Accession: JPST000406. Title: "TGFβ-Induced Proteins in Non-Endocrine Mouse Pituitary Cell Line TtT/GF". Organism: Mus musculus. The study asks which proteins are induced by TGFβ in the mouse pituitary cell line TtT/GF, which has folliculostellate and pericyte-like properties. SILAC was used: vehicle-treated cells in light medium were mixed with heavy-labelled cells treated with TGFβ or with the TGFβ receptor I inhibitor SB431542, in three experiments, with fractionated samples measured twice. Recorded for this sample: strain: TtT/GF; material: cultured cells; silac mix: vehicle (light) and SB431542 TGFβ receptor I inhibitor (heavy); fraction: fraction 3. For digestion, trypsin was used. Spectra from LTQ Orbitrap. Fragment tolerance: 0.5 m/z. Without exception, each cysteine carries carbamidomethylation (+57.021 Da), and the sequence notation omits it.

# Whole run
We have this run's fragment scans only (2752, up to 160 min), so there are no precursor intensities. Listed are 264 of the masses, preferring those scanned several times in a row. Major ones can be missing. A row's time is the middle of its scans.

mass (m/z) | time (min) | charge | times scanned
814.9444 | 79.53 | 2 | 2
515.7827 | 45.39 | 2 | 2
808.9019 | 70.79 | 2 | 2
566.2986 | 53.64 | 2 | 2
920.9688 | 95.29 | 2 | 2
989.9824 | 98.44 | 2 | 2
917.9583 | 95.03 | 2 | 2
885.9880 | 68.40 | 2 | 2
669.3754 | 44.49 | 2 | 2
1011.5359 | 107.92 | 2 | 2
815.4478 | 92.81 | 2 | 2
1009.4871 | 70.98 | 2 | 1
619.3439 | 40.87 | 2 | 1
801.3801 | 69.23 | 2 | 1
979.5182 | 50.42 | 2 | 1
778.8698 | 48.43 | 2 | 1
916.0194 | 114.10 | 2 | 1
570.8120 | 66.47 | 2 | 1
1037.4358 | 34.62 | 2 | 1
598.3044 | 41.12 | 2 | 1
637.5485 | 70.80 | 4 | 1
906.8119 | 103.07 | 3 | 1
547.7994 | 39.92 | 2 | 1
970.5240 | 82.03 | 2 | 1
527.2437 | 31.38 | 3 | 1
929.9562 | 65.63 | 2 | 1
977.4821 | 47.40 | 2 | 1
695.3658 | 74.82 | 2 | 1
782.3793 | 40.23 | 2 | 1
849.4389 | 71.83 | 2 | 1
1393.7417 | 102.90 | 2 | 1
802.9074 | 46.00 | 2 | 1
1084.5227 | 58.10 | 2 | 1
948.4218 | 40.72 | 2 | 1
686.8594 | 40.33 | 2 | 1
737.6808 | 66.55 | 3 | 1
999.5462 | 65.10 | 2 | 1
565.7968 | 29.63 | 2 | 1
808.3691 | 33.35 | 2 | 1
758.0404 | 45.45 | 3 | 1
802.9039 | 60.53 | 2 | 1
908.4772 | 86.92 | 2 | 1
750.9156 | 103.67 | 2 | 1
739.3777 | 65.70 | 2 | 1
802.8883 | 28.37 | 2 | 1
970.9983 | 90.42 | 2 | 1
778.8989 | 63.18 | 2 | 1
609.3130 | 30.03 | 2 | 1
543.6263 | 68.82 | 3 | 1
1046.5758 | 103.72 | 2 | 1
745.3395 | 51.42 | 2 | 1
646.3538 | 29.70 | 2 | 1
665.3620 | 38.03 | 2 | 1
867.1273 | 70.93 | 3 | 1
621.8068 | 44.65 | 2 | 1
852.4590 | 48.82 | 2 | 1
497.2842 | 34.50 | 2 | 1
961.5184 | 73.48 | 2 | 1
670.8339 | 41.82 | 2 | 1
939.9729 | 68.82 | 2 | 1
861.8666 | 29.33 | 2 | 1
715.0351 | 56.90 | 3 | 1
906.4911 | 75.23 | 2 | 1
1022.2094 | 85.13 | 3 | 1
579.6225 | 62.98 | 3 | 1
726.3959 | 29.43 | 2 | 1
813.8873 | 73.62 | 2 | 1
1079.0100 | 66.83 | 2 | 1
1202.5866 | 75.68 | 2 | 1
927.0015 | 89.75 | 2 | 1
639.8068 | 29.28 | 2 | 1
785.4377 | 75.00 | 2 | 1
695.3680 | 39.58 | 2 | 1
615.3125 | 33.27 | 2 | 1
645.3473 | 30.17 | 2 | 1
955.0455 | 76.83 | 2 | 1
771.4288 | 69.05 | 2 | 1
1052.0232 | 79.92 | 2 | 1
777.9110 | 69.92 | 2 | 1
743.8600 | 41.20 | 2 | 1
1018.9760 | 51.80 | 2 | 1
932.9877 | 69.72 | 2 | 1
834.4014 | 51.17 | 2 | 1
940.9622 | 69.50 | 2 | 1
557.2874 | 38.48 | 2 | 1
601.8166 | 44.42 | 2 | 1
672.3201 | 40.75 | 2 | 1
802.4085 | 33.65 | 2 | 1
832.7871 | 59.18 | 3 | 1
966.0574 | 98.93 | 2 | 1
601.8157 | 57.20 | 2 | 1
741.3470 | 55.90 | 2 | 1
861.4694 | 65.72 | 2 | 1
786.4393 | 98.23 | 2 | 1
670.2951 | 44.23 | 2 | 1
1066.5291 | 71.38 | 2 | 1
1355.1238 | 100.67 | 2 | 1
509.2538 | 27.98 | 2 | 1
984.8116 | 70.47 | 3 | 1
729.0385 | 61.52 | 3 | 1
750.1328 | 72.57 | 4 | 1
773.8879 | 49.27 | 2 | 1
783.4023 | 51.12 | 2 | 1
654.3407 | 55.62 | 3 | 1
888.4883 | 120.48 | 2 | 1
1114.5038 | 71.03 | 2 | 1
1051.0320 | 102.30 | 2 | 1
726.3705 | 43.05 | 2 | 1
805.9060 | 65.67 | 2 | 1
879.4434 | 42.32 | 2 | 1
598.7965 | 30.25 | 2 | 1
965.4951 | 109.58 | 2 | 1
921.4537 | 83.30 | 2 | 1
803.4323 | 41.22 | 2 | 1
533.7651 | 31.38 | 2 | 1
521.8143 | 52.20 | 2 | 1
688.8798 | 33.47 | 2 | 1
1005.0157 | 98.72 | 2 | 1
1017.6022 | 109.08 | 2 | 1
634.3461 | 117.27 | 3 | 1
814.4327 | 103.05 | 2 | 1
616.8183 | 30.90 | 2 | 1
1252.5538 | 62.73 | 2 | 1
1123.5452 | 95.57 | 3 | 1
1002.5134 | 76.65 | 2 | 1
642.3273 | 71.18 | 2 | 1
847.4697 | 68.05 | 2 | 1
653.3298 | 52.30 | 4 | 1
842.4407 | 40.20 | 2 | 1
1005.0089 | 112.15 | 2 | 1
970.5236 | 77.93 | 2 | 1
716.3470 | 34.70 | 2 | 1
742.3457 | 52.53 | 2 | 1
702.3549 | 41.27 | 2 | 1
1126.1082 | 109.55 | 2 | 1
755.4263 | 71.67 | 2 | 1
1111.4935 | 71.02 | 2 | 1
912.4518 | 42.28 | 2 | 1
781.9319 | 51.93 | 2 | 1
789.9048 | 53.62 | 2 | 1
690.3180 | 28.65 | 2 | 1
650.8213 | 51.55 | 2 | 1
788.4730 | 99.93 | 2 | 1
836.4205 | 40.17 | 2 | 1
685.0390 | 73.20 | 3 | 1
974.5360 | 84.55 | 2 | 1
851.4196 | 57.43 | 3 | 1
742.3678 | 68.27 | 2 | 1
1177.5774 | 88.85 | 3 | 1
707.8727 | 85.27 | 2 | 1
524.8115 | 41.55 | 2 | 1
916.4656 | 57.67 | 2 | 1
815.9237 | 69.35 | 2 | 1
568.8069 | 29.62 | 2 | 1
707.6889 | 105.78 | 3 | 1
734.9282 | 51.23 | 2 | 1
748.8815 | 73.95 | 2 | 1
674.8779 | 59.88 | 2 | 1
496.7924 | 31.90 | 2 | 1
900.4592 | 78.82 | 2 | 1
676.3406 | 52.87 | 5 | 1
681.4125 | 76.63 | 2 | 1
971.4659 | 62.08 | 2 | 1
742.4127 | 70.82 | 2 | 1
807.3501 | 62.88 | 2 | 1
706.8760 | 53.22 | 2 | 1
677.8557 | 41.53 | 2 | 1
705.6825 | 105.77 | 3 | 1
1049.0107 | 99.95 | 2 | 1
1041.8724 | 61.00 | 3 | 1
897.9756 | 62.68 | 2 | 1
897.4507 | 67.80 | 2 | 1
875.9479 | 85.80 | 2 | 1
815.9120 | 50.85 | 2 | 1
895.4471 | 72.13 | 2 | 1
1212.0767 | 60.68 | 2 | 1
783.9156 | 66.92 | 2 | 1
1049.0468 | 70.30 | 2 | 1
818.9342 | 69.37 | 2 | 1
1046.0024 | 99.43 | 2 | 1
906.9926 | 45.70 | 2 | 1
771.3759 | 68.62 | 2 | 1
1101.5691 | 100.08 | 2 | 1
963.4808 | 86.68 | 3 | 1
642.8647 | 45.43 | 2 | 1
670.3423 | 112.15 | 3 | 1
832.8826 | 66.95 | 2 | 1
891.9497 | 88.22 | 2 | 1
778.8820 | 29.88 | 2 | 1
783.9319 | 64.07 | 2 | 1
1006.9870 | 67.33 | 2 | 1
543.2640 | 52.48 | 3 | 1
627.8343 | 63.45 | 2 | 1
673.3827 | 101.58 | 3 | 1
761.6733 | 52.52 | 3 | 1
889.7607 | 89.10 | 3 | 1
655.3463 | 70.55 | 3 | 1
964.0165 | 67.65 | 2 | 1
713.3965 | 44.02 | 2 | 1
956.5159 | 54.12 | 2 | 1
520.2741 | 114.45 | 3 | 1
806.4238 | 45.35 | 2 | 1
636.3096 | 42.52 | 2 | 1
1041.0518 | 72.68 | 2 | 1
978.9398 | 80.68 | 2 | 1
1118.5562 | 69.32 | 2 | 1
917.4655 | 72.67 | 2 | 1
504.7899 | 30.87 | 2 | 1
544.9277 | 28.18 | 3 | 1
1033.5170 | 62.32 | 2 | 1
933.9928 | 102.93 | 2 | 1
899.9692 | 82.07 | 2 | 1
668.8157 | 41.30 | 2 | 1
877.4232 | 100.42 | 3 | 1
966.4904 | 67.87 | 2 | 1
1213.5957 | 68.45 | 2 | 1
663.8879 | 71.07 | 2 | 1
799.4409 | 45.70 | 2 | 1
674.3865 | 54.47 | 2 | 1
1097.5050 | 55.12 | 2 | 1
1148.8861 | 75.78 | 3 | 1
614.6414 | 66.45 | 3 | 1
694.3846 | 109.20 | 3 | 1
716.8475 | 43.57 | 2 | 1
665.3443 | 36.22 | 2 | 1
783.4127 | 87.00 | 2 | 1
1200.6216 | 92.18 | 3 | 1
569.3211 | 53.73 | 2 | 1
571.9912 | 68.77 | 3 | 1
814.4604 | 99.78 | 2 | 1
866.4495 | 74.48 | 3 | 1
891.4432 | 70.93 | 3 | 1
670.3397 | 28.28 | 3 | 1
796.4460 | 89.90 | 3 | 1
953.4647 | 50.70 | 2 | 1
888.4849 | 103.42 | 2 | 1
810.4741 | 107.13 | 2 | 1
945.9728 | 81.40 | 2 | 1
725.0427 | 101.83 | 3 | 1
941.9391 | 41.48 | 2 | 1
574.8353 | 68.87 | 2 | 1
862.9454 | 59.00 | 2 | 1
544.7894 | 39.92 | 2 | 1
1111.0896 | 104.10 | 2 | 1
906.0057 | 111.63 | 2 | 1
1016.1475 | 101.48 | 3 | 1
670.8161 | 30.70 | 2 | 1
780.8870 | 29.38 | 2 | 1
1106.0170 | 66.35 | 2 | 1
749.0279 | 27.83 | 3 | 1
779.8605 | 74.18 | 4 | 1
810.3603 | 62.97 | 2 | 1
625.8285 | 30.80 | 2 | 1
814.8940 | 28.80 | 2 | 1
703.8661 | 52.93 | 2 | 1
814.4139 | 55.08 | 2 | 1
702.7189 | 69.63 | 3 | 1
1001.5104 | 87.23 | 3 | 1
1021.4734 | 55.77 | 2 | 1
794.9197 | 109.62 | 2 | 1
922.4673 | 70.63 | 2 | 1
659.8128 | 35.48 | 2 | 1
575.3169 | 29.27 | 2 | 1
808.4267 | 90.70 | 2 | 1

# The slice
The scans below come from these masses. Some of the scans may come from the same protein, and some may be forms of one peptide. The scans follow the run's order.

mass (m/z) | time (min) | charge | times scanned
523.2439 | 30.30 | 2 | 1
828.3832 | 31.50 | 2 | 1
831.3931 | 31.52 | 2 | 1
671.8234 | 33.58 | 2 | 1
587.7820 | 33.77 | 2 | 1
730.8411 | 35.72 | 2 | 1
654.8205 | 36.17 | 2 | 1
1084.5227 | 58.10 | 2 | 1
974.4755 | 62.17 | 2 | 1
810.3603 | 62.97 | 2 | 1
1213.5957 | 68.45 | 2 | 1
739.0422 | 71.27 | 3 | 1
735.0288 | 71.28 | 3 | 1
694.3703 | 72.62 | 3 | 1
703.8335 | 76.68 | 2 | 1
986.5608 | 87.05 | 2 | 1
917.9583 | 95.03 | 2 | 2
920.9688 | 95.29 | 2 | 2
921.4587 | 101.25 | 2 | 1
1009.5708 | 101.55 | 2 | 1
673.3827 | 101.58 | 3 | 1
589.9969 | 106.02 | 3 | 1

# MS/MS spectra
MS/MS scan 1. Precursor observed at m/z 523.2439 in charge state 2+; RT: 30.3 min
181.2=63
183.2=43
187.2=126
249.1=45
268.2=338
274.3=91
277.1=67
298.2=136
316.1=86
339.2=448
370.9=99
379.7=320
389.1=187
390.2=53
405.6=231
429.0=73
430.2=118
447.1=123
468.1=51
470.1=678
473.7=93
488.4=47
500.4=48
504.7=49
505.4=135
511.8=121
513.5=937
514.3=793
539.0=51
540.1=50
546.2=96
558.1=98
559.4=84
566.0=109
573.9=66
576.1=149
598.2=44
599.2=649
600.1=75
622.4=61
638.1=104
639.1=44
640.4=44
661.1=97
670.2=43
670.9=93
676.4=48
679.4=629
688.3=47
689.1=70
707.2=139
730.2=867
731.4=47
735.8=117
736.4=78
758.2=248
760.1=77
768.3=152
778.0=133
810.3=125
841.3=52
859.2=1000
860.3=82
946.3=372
Rank 1: VSEMEMASR(+6)
Reliability: very strong, 99%
Identified fragments: 268.2 = y2+, 339.2 = y3+, 470.1 = y4+, 599.2 = y5+, 730.2 = y6+, 859.2 = y7+, 430.2 = y7++, 946.3 = y8+, 473.7 = y8++, 316.1 = b3+, 447.1 = b4+, 576.1 = b5+, 707.2 = b6+, 841.3 = y7-H2O+, 298.2 = b3-H2O+, 429.0 = b4-H2O+, 558.1 = b5-H2O+, 689.1 = b6-H2O+, 760.1 = b7-H2O+, 600.1 = y5+ isotope, 731.4 = y6+ isotope, 860.3 = y7+ isotope

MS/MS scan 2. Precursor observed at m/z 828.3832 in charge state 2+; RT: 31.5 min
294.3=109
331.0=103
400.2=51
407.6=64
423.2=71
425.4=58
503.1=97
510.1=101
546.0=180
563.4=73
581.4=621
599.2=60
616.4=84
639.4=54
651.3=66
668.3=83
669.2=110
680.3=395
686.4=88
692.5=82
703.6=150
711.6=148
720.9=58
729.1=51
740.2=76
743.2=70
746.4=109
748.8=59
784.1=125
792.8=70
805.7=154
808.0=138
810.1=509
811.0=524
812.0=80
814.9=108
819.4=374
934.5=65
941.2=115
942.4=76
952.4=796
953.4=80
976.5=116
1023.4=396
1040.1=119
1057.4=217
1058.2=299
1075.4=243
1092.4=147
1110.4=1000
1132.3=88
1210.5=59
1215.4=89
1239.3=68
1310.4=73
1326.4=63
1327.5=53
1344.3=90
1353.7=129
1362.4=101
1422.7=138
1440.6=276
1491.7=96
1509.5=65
Rank 1: SQSNESAGSQVGTEFK
Reliability: very strong, 99%
Identified fragments: 294.3 = y2+, 423.2 = y3+, 581.4 = y5+, 680.3 = y6+, 952.4 = y9+, 1023.4 = y10+, 1110.4 = y11+, 1353.7 = y13+, 1440.6 = y14+, 720.9 = y14++, 546.0 = b5+, 976.5 = b10+, 1075.4 = b11+, 1132.3 = b12+, 1362.4 = b14+, 1509.5 = b15+, 934.5 = y9-H2O+, 1092.4 = y11-H2O+, 668.3 = y13-H2O++, 1422.7 = y14-H2O+, 400.2 = b4-NH3+, 686.4 = b7-H2O+, 743.2 = b8-H2O+, 1057.4 = b11-H2O+, 1058.2 = b11-NH3+, 1215.4 = b13-H2O+, 1491.7 = b15-H2O+, 819.4 = precursor-H2O++, 953.4 = y9+ isotope

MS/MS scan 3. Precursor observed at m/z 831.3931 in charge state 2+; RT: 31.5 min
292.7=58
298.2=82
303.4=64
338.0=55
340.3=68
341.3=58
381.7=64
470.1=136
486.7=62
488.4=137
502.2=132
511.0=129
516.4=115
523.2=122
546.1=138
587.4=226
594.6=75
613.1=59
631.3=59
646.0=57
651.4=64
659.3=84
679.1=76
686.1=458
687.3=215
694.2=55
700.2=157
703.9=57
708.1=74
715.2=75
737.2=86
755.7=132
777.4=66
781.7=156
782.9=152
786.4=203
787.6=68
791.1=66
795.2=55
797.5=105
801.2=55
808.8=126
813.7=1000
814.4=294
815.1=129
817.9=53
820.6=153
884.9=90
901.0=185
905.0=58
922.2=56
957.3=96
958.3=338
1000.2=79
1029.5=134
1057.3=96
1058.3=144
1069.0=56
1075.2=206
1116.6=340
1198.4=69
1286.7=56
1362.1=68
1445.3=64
Against scan 2, this peptide measures about 6.02 Da heavier. The peaks in common include that scan's b5+ and b11+. Shifted by that mass: that scan's y5+ to 587.4, y9+ to 958.3, y10+ to 1029.5, y11+ to 1116.6.
Rank 1: SQSNESAGSQVGTEFK(+6)
Reliability: very strong, 99%
Identified fragments: 587.4 = y5+, 814.4 = y7+, 958.3 = y9+, 1029.5 = y10+, 1116.6 = y11+, 546.1 = b5+, 1075.2 = b11+, 797.5 = y7-NH3+, 1057.3 = b11-H2O+, 1058.3 = b11-NH3+, 686.1 = y6+ or b7-H2O+

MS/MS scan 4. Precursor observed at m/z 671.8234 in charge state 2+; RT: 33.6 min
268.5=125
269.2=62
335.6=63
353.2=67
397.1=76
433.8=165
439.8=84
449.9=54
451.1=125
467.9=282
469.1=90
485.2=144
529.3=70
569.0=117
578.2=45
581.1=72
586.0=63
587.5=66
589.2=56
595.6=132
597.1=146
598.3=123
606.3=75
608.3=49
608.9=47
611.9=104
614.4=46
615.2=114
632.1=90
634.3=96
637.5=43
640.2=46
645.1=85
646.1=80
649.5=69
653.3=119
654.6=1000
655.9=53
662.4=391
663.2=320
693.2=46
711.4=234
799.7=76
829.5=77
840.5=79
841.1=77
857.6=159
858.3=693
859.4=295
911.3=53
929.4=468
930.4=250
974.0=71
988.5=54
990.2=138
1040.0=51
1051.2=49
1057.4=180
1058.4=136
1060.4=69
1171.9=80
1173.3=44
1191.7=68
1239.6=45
Rank 1: NGNQAFNEDSLK(+6)
Reliability: very strong, 99%
Identified fragments: 353.2 = y3+, 597.1 = y5+, 711.4 = y6+, 858.3 = y7+, 929.4 = y8+, 1057.4 = y9+, 529.3 = y9++, 485.2 = b5+, 632.1 = b6+, 990.2 = b9+, 451.1 = y4-NH3+, 693.2 = y6-H2O+, 840.5 = y7-H2O+, 911.3 = y8-H2O+, 397.1 = b4-NH3+, 1060.4 = b10-NH3+, 1173.3 = b11-NH3+, 615.2 = b6-NH3+ or y11++, 662.4 = precursor-H2O++, 859.4 = y7+ isotope, 930.4 = y8+ isotope, 1058.4 = y9+ isotope

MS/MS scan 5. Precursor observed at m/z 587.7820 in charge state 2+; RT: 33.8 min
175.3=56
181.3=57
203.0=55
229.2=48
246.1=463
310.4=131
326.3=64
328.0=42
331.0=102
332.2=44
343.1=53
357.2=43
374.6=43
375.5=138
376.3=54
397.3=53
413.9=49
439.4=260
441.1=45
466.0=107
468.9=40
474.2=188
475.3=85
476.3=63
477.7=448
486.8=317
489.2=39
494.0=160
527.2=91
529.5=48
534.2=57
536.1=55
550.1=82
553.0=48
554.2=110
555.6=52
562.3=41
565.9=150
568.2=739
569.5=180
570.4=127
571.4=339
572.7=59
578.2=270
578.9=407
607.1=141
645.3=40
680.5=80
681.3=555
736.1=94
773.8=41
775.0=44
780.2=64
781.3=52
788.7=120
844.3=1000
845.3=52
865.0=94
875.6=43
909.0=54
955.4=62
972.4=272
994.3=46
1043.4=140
Rank 1: MAQYLEEER(+6)
Reliability: very strong, 99%
Identified fragments: 310.4 = y2+, 439.4 = y3+, 568.2 = y4+, 681.3 = y5+, 844.3 = y6+, 972.4 = y7+, 486.8 = y7++, 1043.4 = y8+, 203.0 = b2+, 331.0 = b3+, 494.0 = b4+, 607.1 = b5+, 736.1 = b6+, 994.3 = b8+, 550.1 = y4-H2O+, 955.4 = y7-NH3+, 477.7 = y7-H2O++, 466.0 = a4+, 578.9 = precursor-H2O++, 845.3 = y6+ isotope

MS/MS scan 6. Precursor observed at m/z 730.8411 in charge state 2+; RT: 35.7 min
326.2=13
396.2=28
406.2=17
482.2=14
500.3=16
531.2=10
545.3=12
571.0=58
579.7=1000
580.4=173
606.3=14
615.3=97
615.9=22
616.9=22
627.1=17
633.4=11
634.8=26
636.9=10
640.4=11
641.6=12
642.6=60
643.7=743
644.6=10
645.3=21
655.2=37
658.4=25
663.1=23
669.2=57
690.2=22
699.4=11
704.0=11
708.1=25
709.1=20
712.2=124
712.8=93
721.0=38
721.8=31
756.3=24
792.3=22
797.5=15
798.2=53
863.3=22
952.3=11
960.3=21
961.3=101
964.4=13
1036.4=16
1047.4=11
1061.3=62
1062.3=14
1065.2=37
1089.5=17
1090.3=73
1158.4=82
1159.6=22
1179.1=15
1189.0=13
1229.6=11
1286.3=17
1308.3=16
Rank 1: SSPVEYECINEK(+6)
Reliability: very strong, 99%
Identified fragments: 396.2 = y3+, 669.2 = y5+, 798.2 = y6+, 961.3 = y7+, 1090.3 = y8+, 643.7 = y10++, 663.1 = b6+, 792.3 = b7+, 1065.2 = b9+, 721.8 = precursor-H2O++

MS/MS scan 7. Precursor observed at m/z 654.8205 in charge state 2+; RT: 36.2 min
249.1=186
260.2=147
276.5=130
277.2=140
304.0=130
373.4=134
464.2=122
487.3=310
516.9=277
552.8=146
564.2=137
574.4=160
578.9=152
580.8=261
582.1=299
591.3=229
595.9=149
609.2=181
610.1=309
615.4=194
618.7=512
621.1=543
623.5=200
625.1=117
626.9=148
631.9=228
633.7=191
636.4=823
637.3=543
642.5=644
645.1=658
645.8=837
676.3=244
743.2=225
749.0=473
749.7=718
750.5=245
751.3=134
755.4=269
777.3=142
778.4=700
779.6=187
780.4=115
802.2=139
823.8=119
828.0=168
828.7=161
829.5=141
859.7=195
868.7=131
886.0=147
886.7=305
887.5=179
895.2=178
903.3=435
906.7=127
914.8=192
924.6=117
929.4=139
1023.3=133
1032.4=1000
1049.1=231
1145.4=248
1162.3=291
Rank 1: FEECQQNIIK
Reliability: very strong, 99%
Identified fragments: 260.2 = y2+, 373.4 = y3+, 487.3 = y4+, 615.4 = y5+, 743.2 = y6+, 903.3 = y7+, 1032.4 = y8+, 516.9 = y8++, 277.2 = b2+, 1049.1 = b8+, 1162.3 = b9+, 1145.4 = b9-NH3+, 249.1 = a2+, 645.8 = precursor-H2O++

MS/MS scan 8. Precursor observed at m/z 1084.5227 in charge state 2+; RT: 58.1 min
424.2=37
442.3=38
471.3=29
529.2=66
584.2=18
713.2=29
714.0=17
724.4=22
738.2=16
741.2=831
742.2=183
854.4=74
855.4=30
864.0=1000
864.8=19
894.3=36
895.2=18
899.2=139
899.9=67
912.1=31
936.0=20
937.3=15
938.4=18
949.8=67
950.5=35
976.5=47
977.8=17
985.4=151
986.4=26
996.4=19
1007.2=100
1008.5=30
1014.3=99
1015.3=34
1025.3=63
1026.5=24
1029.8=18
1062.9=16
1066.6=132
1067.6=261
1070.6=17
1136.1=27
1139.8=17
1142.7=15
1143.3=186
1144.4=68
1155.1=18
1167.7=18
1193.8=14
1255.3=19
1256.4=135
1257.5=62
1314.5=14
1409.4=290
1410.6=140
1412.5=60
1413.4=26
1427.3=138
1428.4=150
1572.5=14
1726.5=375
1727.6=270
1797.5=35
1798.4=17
Rank 1: VVATAPGCGVIECIPDCTSR(+6)
Reliability: very strong, 99%
Identified fragments: 529.2 = y4+, 741.2 = y6+, 854.4 = y7+, 1014.3 = y8+, 1143.3 = y9+, 1256.4 = y10+, 1412.5 = y12+, 1726.5 = y15+, 864.0 = y15++, 1797.5 = y16+, 899.2 = y16++, 949.8 = y17++, 985.4 = y18++, 442.3 = b5+, 912.1 = b10+, 1025.3 = b11+, 1314.5 = b13+, 724.4 = y6-NH3+, 976.5 = y18-H2O++, 424.2 = b5-H2O+, 894.3 = b10-H2O+, 1007.2 = b11-H2O+, 1409.4 = b14-H2O+, 742.2 = y6+ isotope, 855.4 = y7+ isotope, 895.2 = b10-H2O+ isotope, 1015.3 = y8+ isotope, 1144.4 = y9+ isotope, 1257.5 = y10+ isotope, 1410.6 = b14-H2O+ isotope, 1413.4 = y12+ isotope, 1727.6 = y15+ isotope, 1798.4 = y16+ isotope

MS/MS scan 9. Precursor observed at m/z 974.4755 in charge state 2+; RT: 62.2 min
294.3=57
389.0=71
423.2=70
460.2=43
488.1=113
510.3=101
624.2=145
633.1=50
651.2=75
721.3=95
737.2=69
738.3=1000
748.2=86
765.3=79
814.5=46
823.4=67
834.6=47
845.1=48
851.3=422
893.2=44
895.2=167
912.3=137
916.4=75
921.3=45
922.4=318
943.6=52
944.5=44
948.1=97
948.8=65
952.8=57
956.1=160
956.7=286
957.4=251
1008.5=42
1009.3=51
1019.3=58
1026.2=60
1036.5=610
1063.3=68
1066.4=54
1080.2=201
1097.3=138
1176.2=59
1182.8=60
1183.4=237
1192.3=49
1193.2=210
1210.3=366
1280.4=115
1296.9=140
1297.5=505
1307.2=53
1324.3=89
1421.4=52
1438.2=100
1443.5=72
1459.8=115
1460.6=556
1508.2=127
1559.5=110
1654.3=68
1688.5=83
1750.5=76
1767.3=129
Rank 1: MQEVYNFNAINNSEIR(+6)
Reliability: very strong, 99%
Identified fragments: 423.2 = y3+, 624.2 = y5+, 738.3 = y6+, 851.3 = y7+, 922.4 = y8+, 1036.5 = y9+, 1183.4 = y10+, 1297.5 = y11+, 1460.6 = y12+, 1559.5 = y13+, 845.1 = y14++, 389.0 = b3+, 488.1 = b4+, 651.2 = b5+, 765.3 = b6+, 912.3 = b7+, 1026.2 = b8+, 1097.3 = b9+, 1210.3 = b10+, 1324.3 = b11+, 721.3 = y6-NH3+, 1443.5 = y12-NH3+, 633.1 = b5-H2O+, 748.2 = b6-NH3+, 895.2 = b7-NH3+, 1009.3 = b8-NH3+, 1192.3 = b10-H2O+, 1421.4 = b12-NH3+, 460.2 = a4+, 737.2 = a6+

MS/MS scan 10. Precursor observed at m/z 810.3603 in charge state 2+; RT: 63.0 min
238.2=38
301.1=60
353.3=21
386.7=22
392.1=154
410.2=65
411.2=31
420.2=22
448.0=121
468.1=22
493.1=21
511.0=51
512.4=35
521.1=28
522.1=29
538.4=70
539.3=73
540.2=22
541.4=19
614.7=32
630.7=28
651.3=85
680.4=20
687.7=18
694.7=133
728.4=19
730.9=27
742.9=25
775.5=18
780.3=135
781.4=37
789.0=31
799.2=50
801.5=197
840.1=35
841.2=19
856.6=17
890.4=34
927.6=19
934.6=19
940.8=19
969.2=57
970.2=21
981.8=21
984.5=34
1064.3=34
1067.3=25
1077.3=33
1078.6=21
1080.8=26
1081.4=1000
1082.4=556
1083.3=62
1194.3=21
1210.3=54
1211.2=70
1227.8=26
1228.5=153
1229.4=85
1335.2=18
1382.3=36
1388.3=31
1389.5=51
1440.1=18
Rank 1: CACFPGFELQGDGR(+6)
Reliability: very strong, 99%
Identified fragments: 238.2 = y2+, 353.3 = y3+, 410.2 = y4+, 538.4 = y5+, 651.3 = y6+, 780.3 = y7+, 984.5 = y9+, 1081.4 = y10+, 1228.5 = y11+, 614.7 = y11++, 694.7 = y12++, 392.1 = b3+, 539.3 = b4+, 840.1 = b7+, 969.2 = b8+, 1210.3 = b10+, 1382.3 = b12+, 511.0 = a4+, 801.5 = precursor-H2O++, 540.2 = b4+ isotope, 781.4 = y7+ isotope, 841.2 = b7+ isotope, 970.2 = b8+ isotope, 1229.4 = y11+ isotope

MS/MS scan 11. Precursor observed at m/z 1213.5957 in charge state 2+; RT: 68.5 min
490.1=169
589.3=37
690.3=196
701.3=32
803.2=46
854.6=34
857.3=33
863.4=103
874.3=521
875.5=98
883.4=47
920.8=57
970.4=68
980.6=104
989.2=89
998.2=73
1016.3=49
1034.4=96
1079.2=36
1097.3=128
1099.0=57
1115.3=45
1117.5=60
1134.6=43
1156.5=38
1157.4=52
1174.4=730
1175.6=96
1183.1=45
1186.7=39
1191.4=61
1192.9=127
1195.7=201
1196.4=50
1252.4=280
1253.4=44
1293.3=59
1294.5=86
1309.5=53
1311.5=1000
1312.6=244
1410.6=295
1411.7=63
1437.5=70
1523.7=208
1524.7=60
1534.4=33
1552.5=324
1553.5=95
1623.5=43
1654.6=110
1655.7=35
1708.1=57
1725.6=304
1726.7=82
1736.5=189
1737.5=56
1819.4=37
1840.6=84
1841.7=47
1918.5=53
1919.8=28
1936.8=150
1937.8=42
Rank 1: GTAEGAVDAMLVHGQDAITVSNGGR
Reliability: very strong, 99%
Identified fragments: 490.1 = y5+, 589.3 = y6+, 690.3 = y7+, 803.2 = y8+, 874.3 = y9+, 989.2 = y10+, 1117.5 = y11+, 1174.4 = y12+, 1311.5 = y13+, 1410.6 = y14+, 1523.7 = y15+, 1654.6 = y16+, 1725.6 = y17+, 863.4 = y17++, 1840.6 = y18+, 920.8 = y18++, 970.4 = y19++, 1034.4 = y21++, 1099.0 = y22++, 1134.6 = y23++, 701.3 = b8+, 1016.3 = b11+, 1115.3 = b12+, 1252.4 = b13+, 1309.5 = b14+, 1437.5 = b15+, 1552.5 = b16+, 1623.5 = b17+, 1736.5 = b18+, 1936.8 = b20+, 857.3 = y9-NH3+, 1156.5 = y12-H2O+, 1157.4 = y12-NH3+, 1294.5 = y13-NH3+, 998.2 = b11-H2O+, 1097.3 = b12-H2O+, 1534.4 = b16-H2O+, 875.5 = y9+ isotope, 1175.6 = y12+ isotope, 1253.4 = b13+ isotope, 1312.6 = y13+ isotope, 1411.7 = y14+ isotope, 1524.7 = y15+ isotope, 1553.5 = b16+ isotope, 1655.7 = y16+ isotope, 1726.7 = y17+ isotope, 1737.5 = b18+ isotope, 1841.7 = y18+ isotope, 1937.8 = b20+ isotope

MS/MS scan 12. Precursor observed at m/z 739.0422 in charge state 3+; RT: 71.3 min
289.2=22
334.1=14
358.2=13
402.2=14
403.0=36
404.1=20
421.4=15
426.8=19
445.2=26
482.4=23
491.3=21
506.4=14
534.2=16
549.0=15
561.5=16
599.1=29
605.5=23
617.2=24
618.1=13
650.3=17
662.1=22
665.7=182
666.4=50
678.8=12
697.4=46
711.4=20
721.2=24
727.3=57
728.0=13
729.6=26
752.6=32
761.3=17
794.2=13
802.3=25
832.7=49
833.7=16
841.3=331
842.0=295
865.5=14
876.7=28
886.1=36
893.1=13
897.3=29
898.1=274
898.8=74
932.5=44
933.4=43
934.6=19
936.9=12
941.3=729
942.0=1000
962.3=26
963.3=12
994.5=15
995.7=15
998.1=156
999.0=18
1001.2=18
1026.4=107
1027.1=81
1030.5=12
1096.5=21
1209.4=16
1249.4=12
Rank 1: YGISLCQAILDETK(+6)GDYEK(+6)
Reliability: very strong, 99%
Identified fragments: 445.2 = y3+, 617.2 = y5+, 491.3 = y8++, 1096.5 = y9+, 605.5 = y10++, 662.1 = y11++, 697.4 = y12++, 841.3 = y14++, 898.1 = y15++, 941.3 = y16++, 998.1 = y17++, 665.7 = y17+++, 1026.4 = y18++, 886.1 = b16++, 932.5 = y16-H2O++

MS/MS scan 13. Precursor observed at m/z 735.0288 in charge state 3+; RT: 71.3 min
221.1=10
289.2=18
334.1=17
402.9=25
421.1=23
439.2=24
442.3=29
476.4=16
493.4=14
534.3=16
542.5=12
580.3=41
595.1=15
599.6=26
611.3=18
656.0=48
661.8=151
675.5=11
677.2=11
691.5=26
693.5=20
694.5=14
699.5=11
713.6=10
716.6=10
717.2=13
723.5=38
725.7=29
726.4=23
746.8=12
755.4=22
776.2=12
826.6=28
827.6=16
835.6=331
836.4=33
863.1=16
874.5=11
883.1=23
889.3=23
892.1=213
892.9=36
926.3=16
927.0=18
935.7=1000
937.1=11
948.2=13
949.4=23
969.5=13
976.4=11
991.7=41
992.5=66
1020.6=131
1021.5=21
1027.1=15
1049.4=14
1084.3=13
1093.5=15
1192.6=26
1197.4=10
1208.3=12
Against scan 12, the neutral mass is about 12.04 Da lighter. Moved by the same mass, divided by the ion's charge: scan 12's y12++ to 691.5, y14++ to 835.6, y15++ to 892.1, y16++ to 935.7, y17+++ to 661.8.
Rank 1: YGISLCQAILDETKGDYEK
Reliability: very strong, 99%
Identified fragments: 439.2 = y3+, 691.5 = y12++, 755.4 = y13++, 835.6 = y14++, 892.1 = y15++, 935.7 = y16++, 661.8 = y17+++, 1020.6 = y18++

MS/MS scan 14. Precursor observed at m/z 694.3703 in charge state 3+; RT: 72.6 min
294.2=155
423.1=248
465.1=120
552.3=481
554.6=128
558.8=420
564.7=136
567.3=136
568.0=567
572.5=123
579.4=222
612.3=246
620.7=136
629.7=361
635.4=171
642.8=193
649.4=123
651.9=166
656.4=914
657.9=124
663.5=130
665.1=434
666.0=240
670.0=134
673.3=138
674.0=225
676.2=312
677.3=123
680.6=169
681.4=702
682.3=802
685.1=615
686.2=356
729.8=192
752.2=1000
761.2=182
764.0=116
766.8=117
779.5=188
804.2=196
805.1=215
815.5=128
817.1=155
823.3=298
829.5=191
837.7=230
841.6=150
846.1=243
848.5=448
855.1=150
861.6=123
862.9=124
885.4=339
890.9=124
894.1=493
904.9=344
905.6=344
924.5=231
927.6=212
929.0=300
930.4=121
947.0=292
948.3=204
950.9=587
Rank 1: YLLSQSSPAPLTAAEEELR(+6)
Reliability: very strong, 99%
Identified fragments: 294.2 = y2+, 423.1 = y3+, 552.3 = y4+, 681.4 = y5+, 752.2 = y6+, 823.3 = y7+, 924.5 = y8+, 568.0 = y10++, 651.9 = y12++, 579.4 = b11++, 629.7 = b12++, 665.1 = b13++, 950.9 = b18++, 761.2 = b7-H2O+, 656.4 = b13-H2O++, 885.4 = b17-H2O++

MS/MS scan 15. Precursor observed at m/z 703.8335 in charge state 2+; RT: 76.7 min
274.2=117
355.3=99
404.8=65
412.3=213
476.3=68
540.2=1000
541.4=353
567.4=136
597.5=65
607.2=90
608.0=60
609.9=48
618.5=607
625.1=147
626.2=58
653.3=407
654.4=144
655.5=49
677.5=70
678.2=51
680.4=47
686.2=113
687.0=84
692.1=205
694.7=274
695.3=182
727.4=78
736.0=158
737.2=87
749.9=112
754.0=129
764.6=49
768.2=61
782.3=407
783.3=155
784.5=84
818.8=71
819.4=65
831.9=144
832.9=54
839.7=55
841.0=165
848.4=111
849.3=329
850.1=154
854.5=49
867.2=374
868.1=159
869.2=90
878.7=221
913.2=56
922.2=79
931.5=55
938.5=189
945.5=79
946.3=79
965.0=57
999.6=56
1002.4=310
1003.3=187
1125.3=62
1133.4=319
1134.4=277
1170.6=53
Rank 1: SWMGYELPFDR(+6)
Reliability: very strong, 99%
Identified fragments: 540.2 = y4+, 653.3 = y5+, 782.3 = y6+, 945.5 = y7+, 1002.4 = y8+, 1133.4 = y9+, 567.4 = y9++, 625.1 = b5+, 754.0 = b6+, 867.2 = b7+, 607.2 = b5-H2O+, 849.3 = b7-H2O+, 694.7 = precursor-H2O++, 541.4 = y4+ isotope, 626.2 = b5+ isotope, 654.4 = y5+ isotope, 783.3 = y6+ isotope, 850.1 = b7-H2O+ isotope, 868.1 = b7+ isotope, 1003.3 = y8+ isotope, 1134.4 = y9+ isotope

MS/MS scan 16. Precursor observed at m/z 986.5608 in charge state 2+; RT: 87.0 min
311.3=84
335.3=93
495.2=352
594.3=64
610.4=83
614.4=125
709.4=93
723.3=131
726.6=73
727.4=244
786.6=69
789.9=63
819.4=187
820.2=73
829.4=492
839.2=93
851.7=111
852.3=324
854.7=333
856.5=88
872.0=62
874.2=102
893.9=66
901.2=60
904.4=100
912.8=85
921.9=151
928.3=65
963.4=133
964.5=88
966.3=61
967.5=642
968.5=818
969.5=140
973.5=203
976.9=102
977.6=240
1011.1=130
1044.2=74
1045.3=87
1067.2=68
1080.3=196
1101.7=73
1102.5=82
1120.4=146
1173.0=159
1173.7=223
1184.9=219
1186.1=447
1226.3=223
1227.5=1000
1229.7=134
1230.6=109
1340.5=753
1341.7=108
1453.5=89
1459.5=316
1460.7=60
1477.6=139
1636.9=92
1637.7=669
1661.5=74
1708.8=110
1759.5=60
Rank 1: EK(+6)APSIIFIDELDAIGTK(+6)
Reliability: very strong, 99%
Identified fragments: 495.2 = y5+, 723.3 = y7+, 852.3 = y8+, 967.5 = y9+, 1080.3 = y10+, 1227.5 = y11+, 614.4 = y11++, 1340.5 = y12+, 1453.5 = y13+, 1637.7 = y15+, 819.4 = y15++, 1708.8 = y16+, 854.7 = y16++, 921.9 = y17++, 1120.4 = b10+, 1477.6 = b13+, 1661.5 = b15+, 874.2 = b8-H2O+, 1102.5 = b10-H2O+, 1459.5 = b13-H2O+, 727.4 = b7-H2O+ or y13++, 977.6 = precursor-H2O++

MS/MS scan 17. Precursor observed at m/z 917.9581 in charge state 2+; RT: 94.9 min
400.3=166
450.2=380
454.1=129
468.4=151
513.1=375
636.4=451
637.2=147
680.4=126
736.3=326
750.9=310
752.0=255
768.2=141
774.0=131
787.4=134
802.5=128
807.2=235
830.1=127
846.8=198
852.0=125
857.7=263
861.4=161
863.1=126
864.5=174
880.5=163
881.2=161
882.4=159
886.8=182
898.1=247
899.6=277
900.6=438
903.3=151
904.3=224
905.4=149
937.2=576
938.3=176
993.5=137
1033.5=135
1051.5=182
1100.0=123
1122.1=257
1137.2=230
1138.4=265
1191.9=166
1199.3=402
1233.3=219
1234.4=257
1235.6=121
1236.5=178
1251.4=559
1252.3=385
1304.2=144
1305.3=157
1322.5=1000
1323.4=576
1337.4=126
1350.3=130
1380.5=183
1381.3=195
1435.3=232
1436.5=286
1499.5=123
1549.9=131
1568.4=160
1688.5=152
Rank 1: TGQLIANSIWDSVMGDK
Reliability: very strong, 99%
Identified fragments: 450.2 = y4+, 636.4 = y6+, 750.9 = y7+, 937.2 = y8+, 1137.2 = y10+, 1251.4 = y11+, 1322.5 = y12+, 1435.3 = y13+, 400.3 = b4+, 513.1 = b5+, 1199.3 = b11+, 1688.5 = b16+, 1233.3 = y11-H2O+, 1234.4 = y11-NH3+, 1305.3 = y12-NH3+, 768.2 = b8-NH3+, 881.2 = b9-NH3+, 1499.5 = b14-NH3+, 938.3 = y8+ isotope, 1252.3 = y11+ isotope, 1323.4 = y12+ isotope

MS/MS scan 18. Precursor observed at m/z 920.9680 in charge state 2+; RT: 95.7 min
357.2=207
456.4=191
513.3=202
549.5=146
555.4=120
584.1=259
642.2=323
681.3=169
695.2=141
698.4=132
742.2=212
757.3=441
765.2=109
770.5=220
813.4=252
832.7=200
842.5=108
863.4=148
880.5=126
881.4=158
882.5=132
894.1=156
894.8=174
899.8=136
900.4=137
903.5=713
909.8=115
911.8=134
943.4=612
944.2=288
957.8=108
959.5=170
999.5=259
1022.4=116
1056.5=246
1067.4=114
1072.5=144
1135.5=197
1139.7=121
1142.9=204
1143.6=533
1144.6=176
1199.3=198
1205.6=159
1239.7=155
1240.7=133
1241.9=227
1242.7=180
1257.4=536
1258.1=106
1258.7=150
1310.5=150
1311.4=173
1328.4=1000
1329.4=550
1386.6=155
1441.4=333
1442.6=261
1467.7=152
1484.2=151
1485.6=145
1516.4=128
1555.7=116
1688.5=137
Against scan 17, this peptide measures about 6.02 Da heavier. The peaks in common include that scan's b5+ and b16+. Moved by the same mass: scan 17's y4+ to 456.4, y6+ to 642.2, y7+ to 757.3, y8+ to 943.4, y10+ to 1143.6.
Rank 1: TGQLIANSIWDSVMGDK(+6)
Reliability: very strong, 99%
Identified fragments: 456.4 = y4+, 555.4 = y5+, 642.2 = y6+, 757.3 = y7+, 943.4 = y8+, 1056.5 = y9+, 1143.6 = y10+, 1257.4 = y11+, 1328.4 = y12+, 1441.4 = y13+, 513.3 = b5+, 584.1 = b6+, 698.4 = b7+, 1688.5 = b16+, 1310.5 = y12-H2O+, 681.3 = b7-NH3+, 880.5 = b9-H2O+, 881.4 = b9-NH3+, 1067.4 = b10-NH3+, 1555.7 = b15-H2O+, 911.8 = precursor-H2O++, 1144.6 = y10+ isotope, 1329.4 = y12+ isotope

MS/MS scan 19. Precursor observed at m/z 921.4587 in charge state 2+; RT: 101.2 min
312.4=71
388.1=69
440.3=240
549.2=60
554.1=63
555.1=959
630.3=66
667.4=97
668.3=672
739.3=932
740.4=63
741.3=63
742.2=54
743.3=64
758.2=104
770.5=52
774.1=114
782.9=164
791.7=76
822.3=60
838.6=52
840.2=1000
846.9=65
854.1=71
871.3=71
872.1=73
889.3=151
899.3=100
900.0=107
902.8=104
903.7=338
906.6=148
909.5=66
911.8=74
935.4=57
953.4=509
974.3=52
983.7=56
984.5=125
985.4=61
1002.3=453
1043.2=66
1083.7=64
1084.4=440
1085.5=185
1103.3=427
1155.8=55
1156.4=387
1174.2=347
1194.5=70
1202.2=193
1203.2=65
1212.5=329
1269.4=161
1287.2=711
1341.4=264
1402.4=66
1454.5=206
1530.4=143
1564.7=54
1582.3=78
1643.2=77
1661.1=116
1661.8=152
Rank 1: MQQLEQMLTALDQMR(+6)
Reliability: very strong, 99%
Identified fragments: 440.3 = y3+, 555.1 = y4+, 668.3 = y5+, 739.3 = y6+, 840.2 = y7+, 953.4 = y8+, 1084.4 = y9+, 1212.5 = y10+, 1341.4 = y11+, 1454.5 = y12+, 791.7 = y13++, 388.1 = b3+, 630.3 = b5+, 758.2 = b6+, 889.3 = b7+, 1002.3 = b8+, 1103.3 = b9+, 1174.2 = b10+, 1402.4 = b12+, 1530.4 = b13+, 1661.8 = b14+, 822.3 = y7-H2O+, 935.4 = y8-H2O+, 1194.5 = y10-H2O+, 1564.7 = y13-H2O+, 782.9 = y13-H2O++, 846.9 = y14-H2O++, 871.3 = b7-H2O+, 872.1 = b7-NH3+, 984.5 = b8-H2O+, 1156.4 = b10-H2O+, 1269.4 = b11-H2O+, 974.3 = a8+

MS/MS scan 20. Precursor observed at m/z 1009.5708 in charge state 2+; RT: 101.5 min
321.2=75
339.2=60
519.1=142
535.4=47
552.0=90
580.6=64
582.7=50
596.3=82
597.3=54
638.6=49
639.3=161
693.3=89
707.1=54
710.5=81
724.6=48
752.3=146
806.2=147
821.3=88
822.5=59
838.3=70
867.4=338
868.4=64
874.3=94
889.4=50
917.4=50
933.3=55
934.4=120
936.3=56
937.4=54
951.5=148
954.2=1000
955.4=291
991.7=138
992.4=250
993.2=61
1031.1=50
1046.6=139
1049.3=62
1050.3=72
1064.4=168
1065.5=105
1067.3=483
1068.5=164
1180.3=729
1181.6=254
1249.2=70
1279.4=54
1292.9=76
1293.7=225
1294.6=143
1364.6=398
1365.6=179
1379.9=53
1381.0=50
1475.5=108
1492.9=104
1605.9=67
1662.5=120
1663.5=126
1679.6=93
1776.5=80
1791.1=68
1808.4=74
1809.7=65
Rank 1: LQNGLQALLISDLSNVEGK(+6)
Reliability: very strong, 99%
Identified fragments: 552.0 = y5+, 639.3 = y6+, 752.3 = y7+, 867.4 = y8+, 954.2 = y9+, 1067.3 = y10+, 1180.3 = y11+, 1293.7 = y12+, 1364.6 = y13+, 1492.9 = y14+, 1605.9 = y15+, 838.3 = b8+, 951.5 = b9+, 1064.4 = b10+, 1679.6 = b16+, 936.3 = y9-H2O+, 1049.3 = y10-H2O+, 1050.3 = y10-NH3+, 1475.5 = y14-NH3+, 707.1 = b7-H2O+, 821.3 = b8-NH3+, 933.3 = b9-H2O+, 934.4 = b9-NH3+, 1046.6 = b10-H2O+, 868.4 = y8+ isotope, 1065.5 = b10+ isotope, 1068.5 = y10+ isotope, 1294.6 = y12+ isotope, 1365.6 = y13+ isotope

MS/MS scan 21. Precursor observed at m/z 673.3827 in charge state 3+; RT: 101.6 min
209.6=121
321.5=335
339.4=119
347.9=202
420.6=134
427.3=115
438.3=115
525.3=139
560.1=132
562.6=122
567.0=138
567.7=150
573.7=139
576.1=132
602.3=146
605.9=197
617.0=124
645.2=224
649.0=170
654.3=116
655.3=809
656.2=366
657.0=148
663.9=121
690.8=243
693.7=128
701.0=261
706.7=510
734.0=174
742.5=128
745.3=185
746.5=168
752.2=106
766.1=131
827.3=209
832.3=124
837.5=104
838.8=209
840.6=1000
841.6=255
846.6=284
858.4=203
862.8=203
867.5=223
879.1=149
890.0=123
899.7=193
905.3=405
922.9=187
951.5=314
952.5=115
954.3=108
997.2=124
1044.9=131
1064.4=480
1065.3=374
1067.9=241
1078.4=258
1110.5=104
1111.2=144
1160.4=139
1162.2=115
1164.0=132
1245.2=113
Rank 1: LQNGLQALLISDLSNVEGK(+6)
Reliability: very strong, 99%
Identified fragments: 339.4 = y3+, 438.3 = y4+, 867.5 = y8+, 832.3 = y16++, 654.3 = b6+, 951.5 = b9+, 690.8 = b13++, 734.0 = b14++, 840.6 = b16++, 905.3 = b17++, 952.5 = b9+ isotope

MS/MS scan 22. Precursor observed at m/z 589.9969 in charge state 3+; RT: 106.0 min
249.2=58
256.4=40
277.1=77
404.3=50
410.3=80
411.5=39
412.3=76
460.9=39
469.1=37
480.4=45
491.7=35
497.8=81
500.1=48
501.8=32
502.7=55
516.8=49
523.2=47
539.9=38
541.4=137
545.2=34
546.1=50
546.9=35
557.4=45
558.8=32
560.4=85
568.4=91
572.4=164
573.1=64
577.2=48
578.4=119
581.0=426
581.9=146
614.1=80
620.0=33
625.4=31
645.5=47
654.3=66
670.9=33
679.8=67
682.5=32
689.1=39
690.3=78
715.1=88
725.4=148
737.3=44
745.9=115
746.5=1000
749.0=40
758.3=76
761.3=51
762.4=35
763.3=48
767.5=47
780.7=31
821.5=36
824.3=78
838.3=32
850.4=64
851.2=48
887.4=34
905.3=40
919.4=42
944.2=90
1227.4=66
Rank 1: LYPAAVDTIVAIMAEGK(+6)
Reliability: very strong, 99%
Identified fragments: 410.3 = y4+, 541.4 = y5+, 654.3 = y6+, 725.4 = y7+, 824.3 = y8+, 746.5 = y15++, 277.1 = b2+, 944.2 = b9+, 614.1 = b12++, 715.1 = b14++, 523.2 = y5-H2O+, 568.4 = y11-H2O++, 249.2 = a2+

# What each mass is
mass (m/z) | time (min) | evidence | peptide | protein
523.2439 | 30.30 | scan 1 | VSEMEMASR(+6) | Fbln2
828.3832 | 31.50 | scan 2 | SQSNESAGSQVGTEFK | Ranbp2
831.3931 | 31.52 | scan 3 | SQSNESAGSQVGTEFK(+6) | Ranbp2
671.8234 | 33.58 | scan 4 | NGNQAFNEDSLK(+6) | Lamtor2
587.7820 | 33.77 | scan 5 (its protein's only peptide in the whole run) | MAQYLEEER(+6) | Ccdc6 (rests on one peptide)
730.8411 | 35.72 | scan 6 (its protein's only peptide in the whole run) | SSPVEYECINEK(+6) | Cpne3 (rests on one peptide)
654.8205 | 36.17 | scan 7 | FEECQQNIIK | Ranbp2
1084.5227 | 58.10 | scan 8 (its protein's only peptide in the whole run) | VVATAPGCGVIECIPDCTSR(+6) | Pi4ka (rests on one peptide)
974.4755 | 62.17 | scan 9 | MQEVYNFNAINNSEIR(+6) | Lta4h
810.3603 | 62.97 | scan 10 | CACFPGFELQGDGR(+6) | Fbln2
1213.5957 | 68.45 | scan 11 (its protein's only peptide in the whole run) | GTAEGAVDAMLVHGQDAITVSNGGR | Emc1 (rests on one peptide)
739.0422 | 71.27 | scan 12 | YGISLCQAILDETK(+6)GDYEK(+6) | Anxa1
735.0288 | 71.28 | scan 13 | YGISLCQAILDETKGDYEK | Anxa1
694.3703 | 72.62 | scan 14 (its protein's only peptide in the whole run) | YLLSQSSPAPLTAAEEELR(+6) | Twf1 (rests on one peptide)
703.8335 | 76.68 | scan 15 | SWMGYELPFDR(+6) | Hccs
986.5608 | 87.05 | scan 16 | EK(+6)APSIIFIDELDAIGTK(+6) | Psmc3
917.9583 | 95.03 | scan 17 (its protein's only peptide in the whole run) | TGQLIANSIWDSVMGDK | Prune2 (rests on one peptide)
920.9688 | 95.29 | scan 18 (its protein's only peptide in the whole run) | TGQLIANSIWDSVMGDK(+6) | Prune2 (rests on one peptide)
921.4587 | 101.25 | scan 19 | MQQLEQMLTALDQMR(+6) | Stat3
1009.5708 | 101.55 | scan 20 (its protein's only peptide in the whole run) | LQNGLQALLISDLSNVEGK(+6) | Nrdc (rests on one peptide)
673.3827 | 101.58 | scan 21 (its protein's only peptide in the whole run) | LQNGLQALLISDLSNVEGK(+6) | Nrdc (rests on one peptide)
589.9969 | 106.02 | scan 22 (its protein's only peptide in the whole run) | LYPAAVDTIVAIMAEGK(+6) | Mcts1 (rests on one peptide)

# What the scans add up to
- Scans 1 and 10: 2 peptides of Fibulin-2 (Fbln2, P37889). These scans cover residues 567-575 and 619-632 of its 1221 residues.
- Scans 2, 3 and 7: 2 peptides of E3 SUMO-protein ligase RanBP2 (Ranbp2, Q9ERU9). These scans cover residues 1662-1677 and 2866-2875 of its 3053 residues.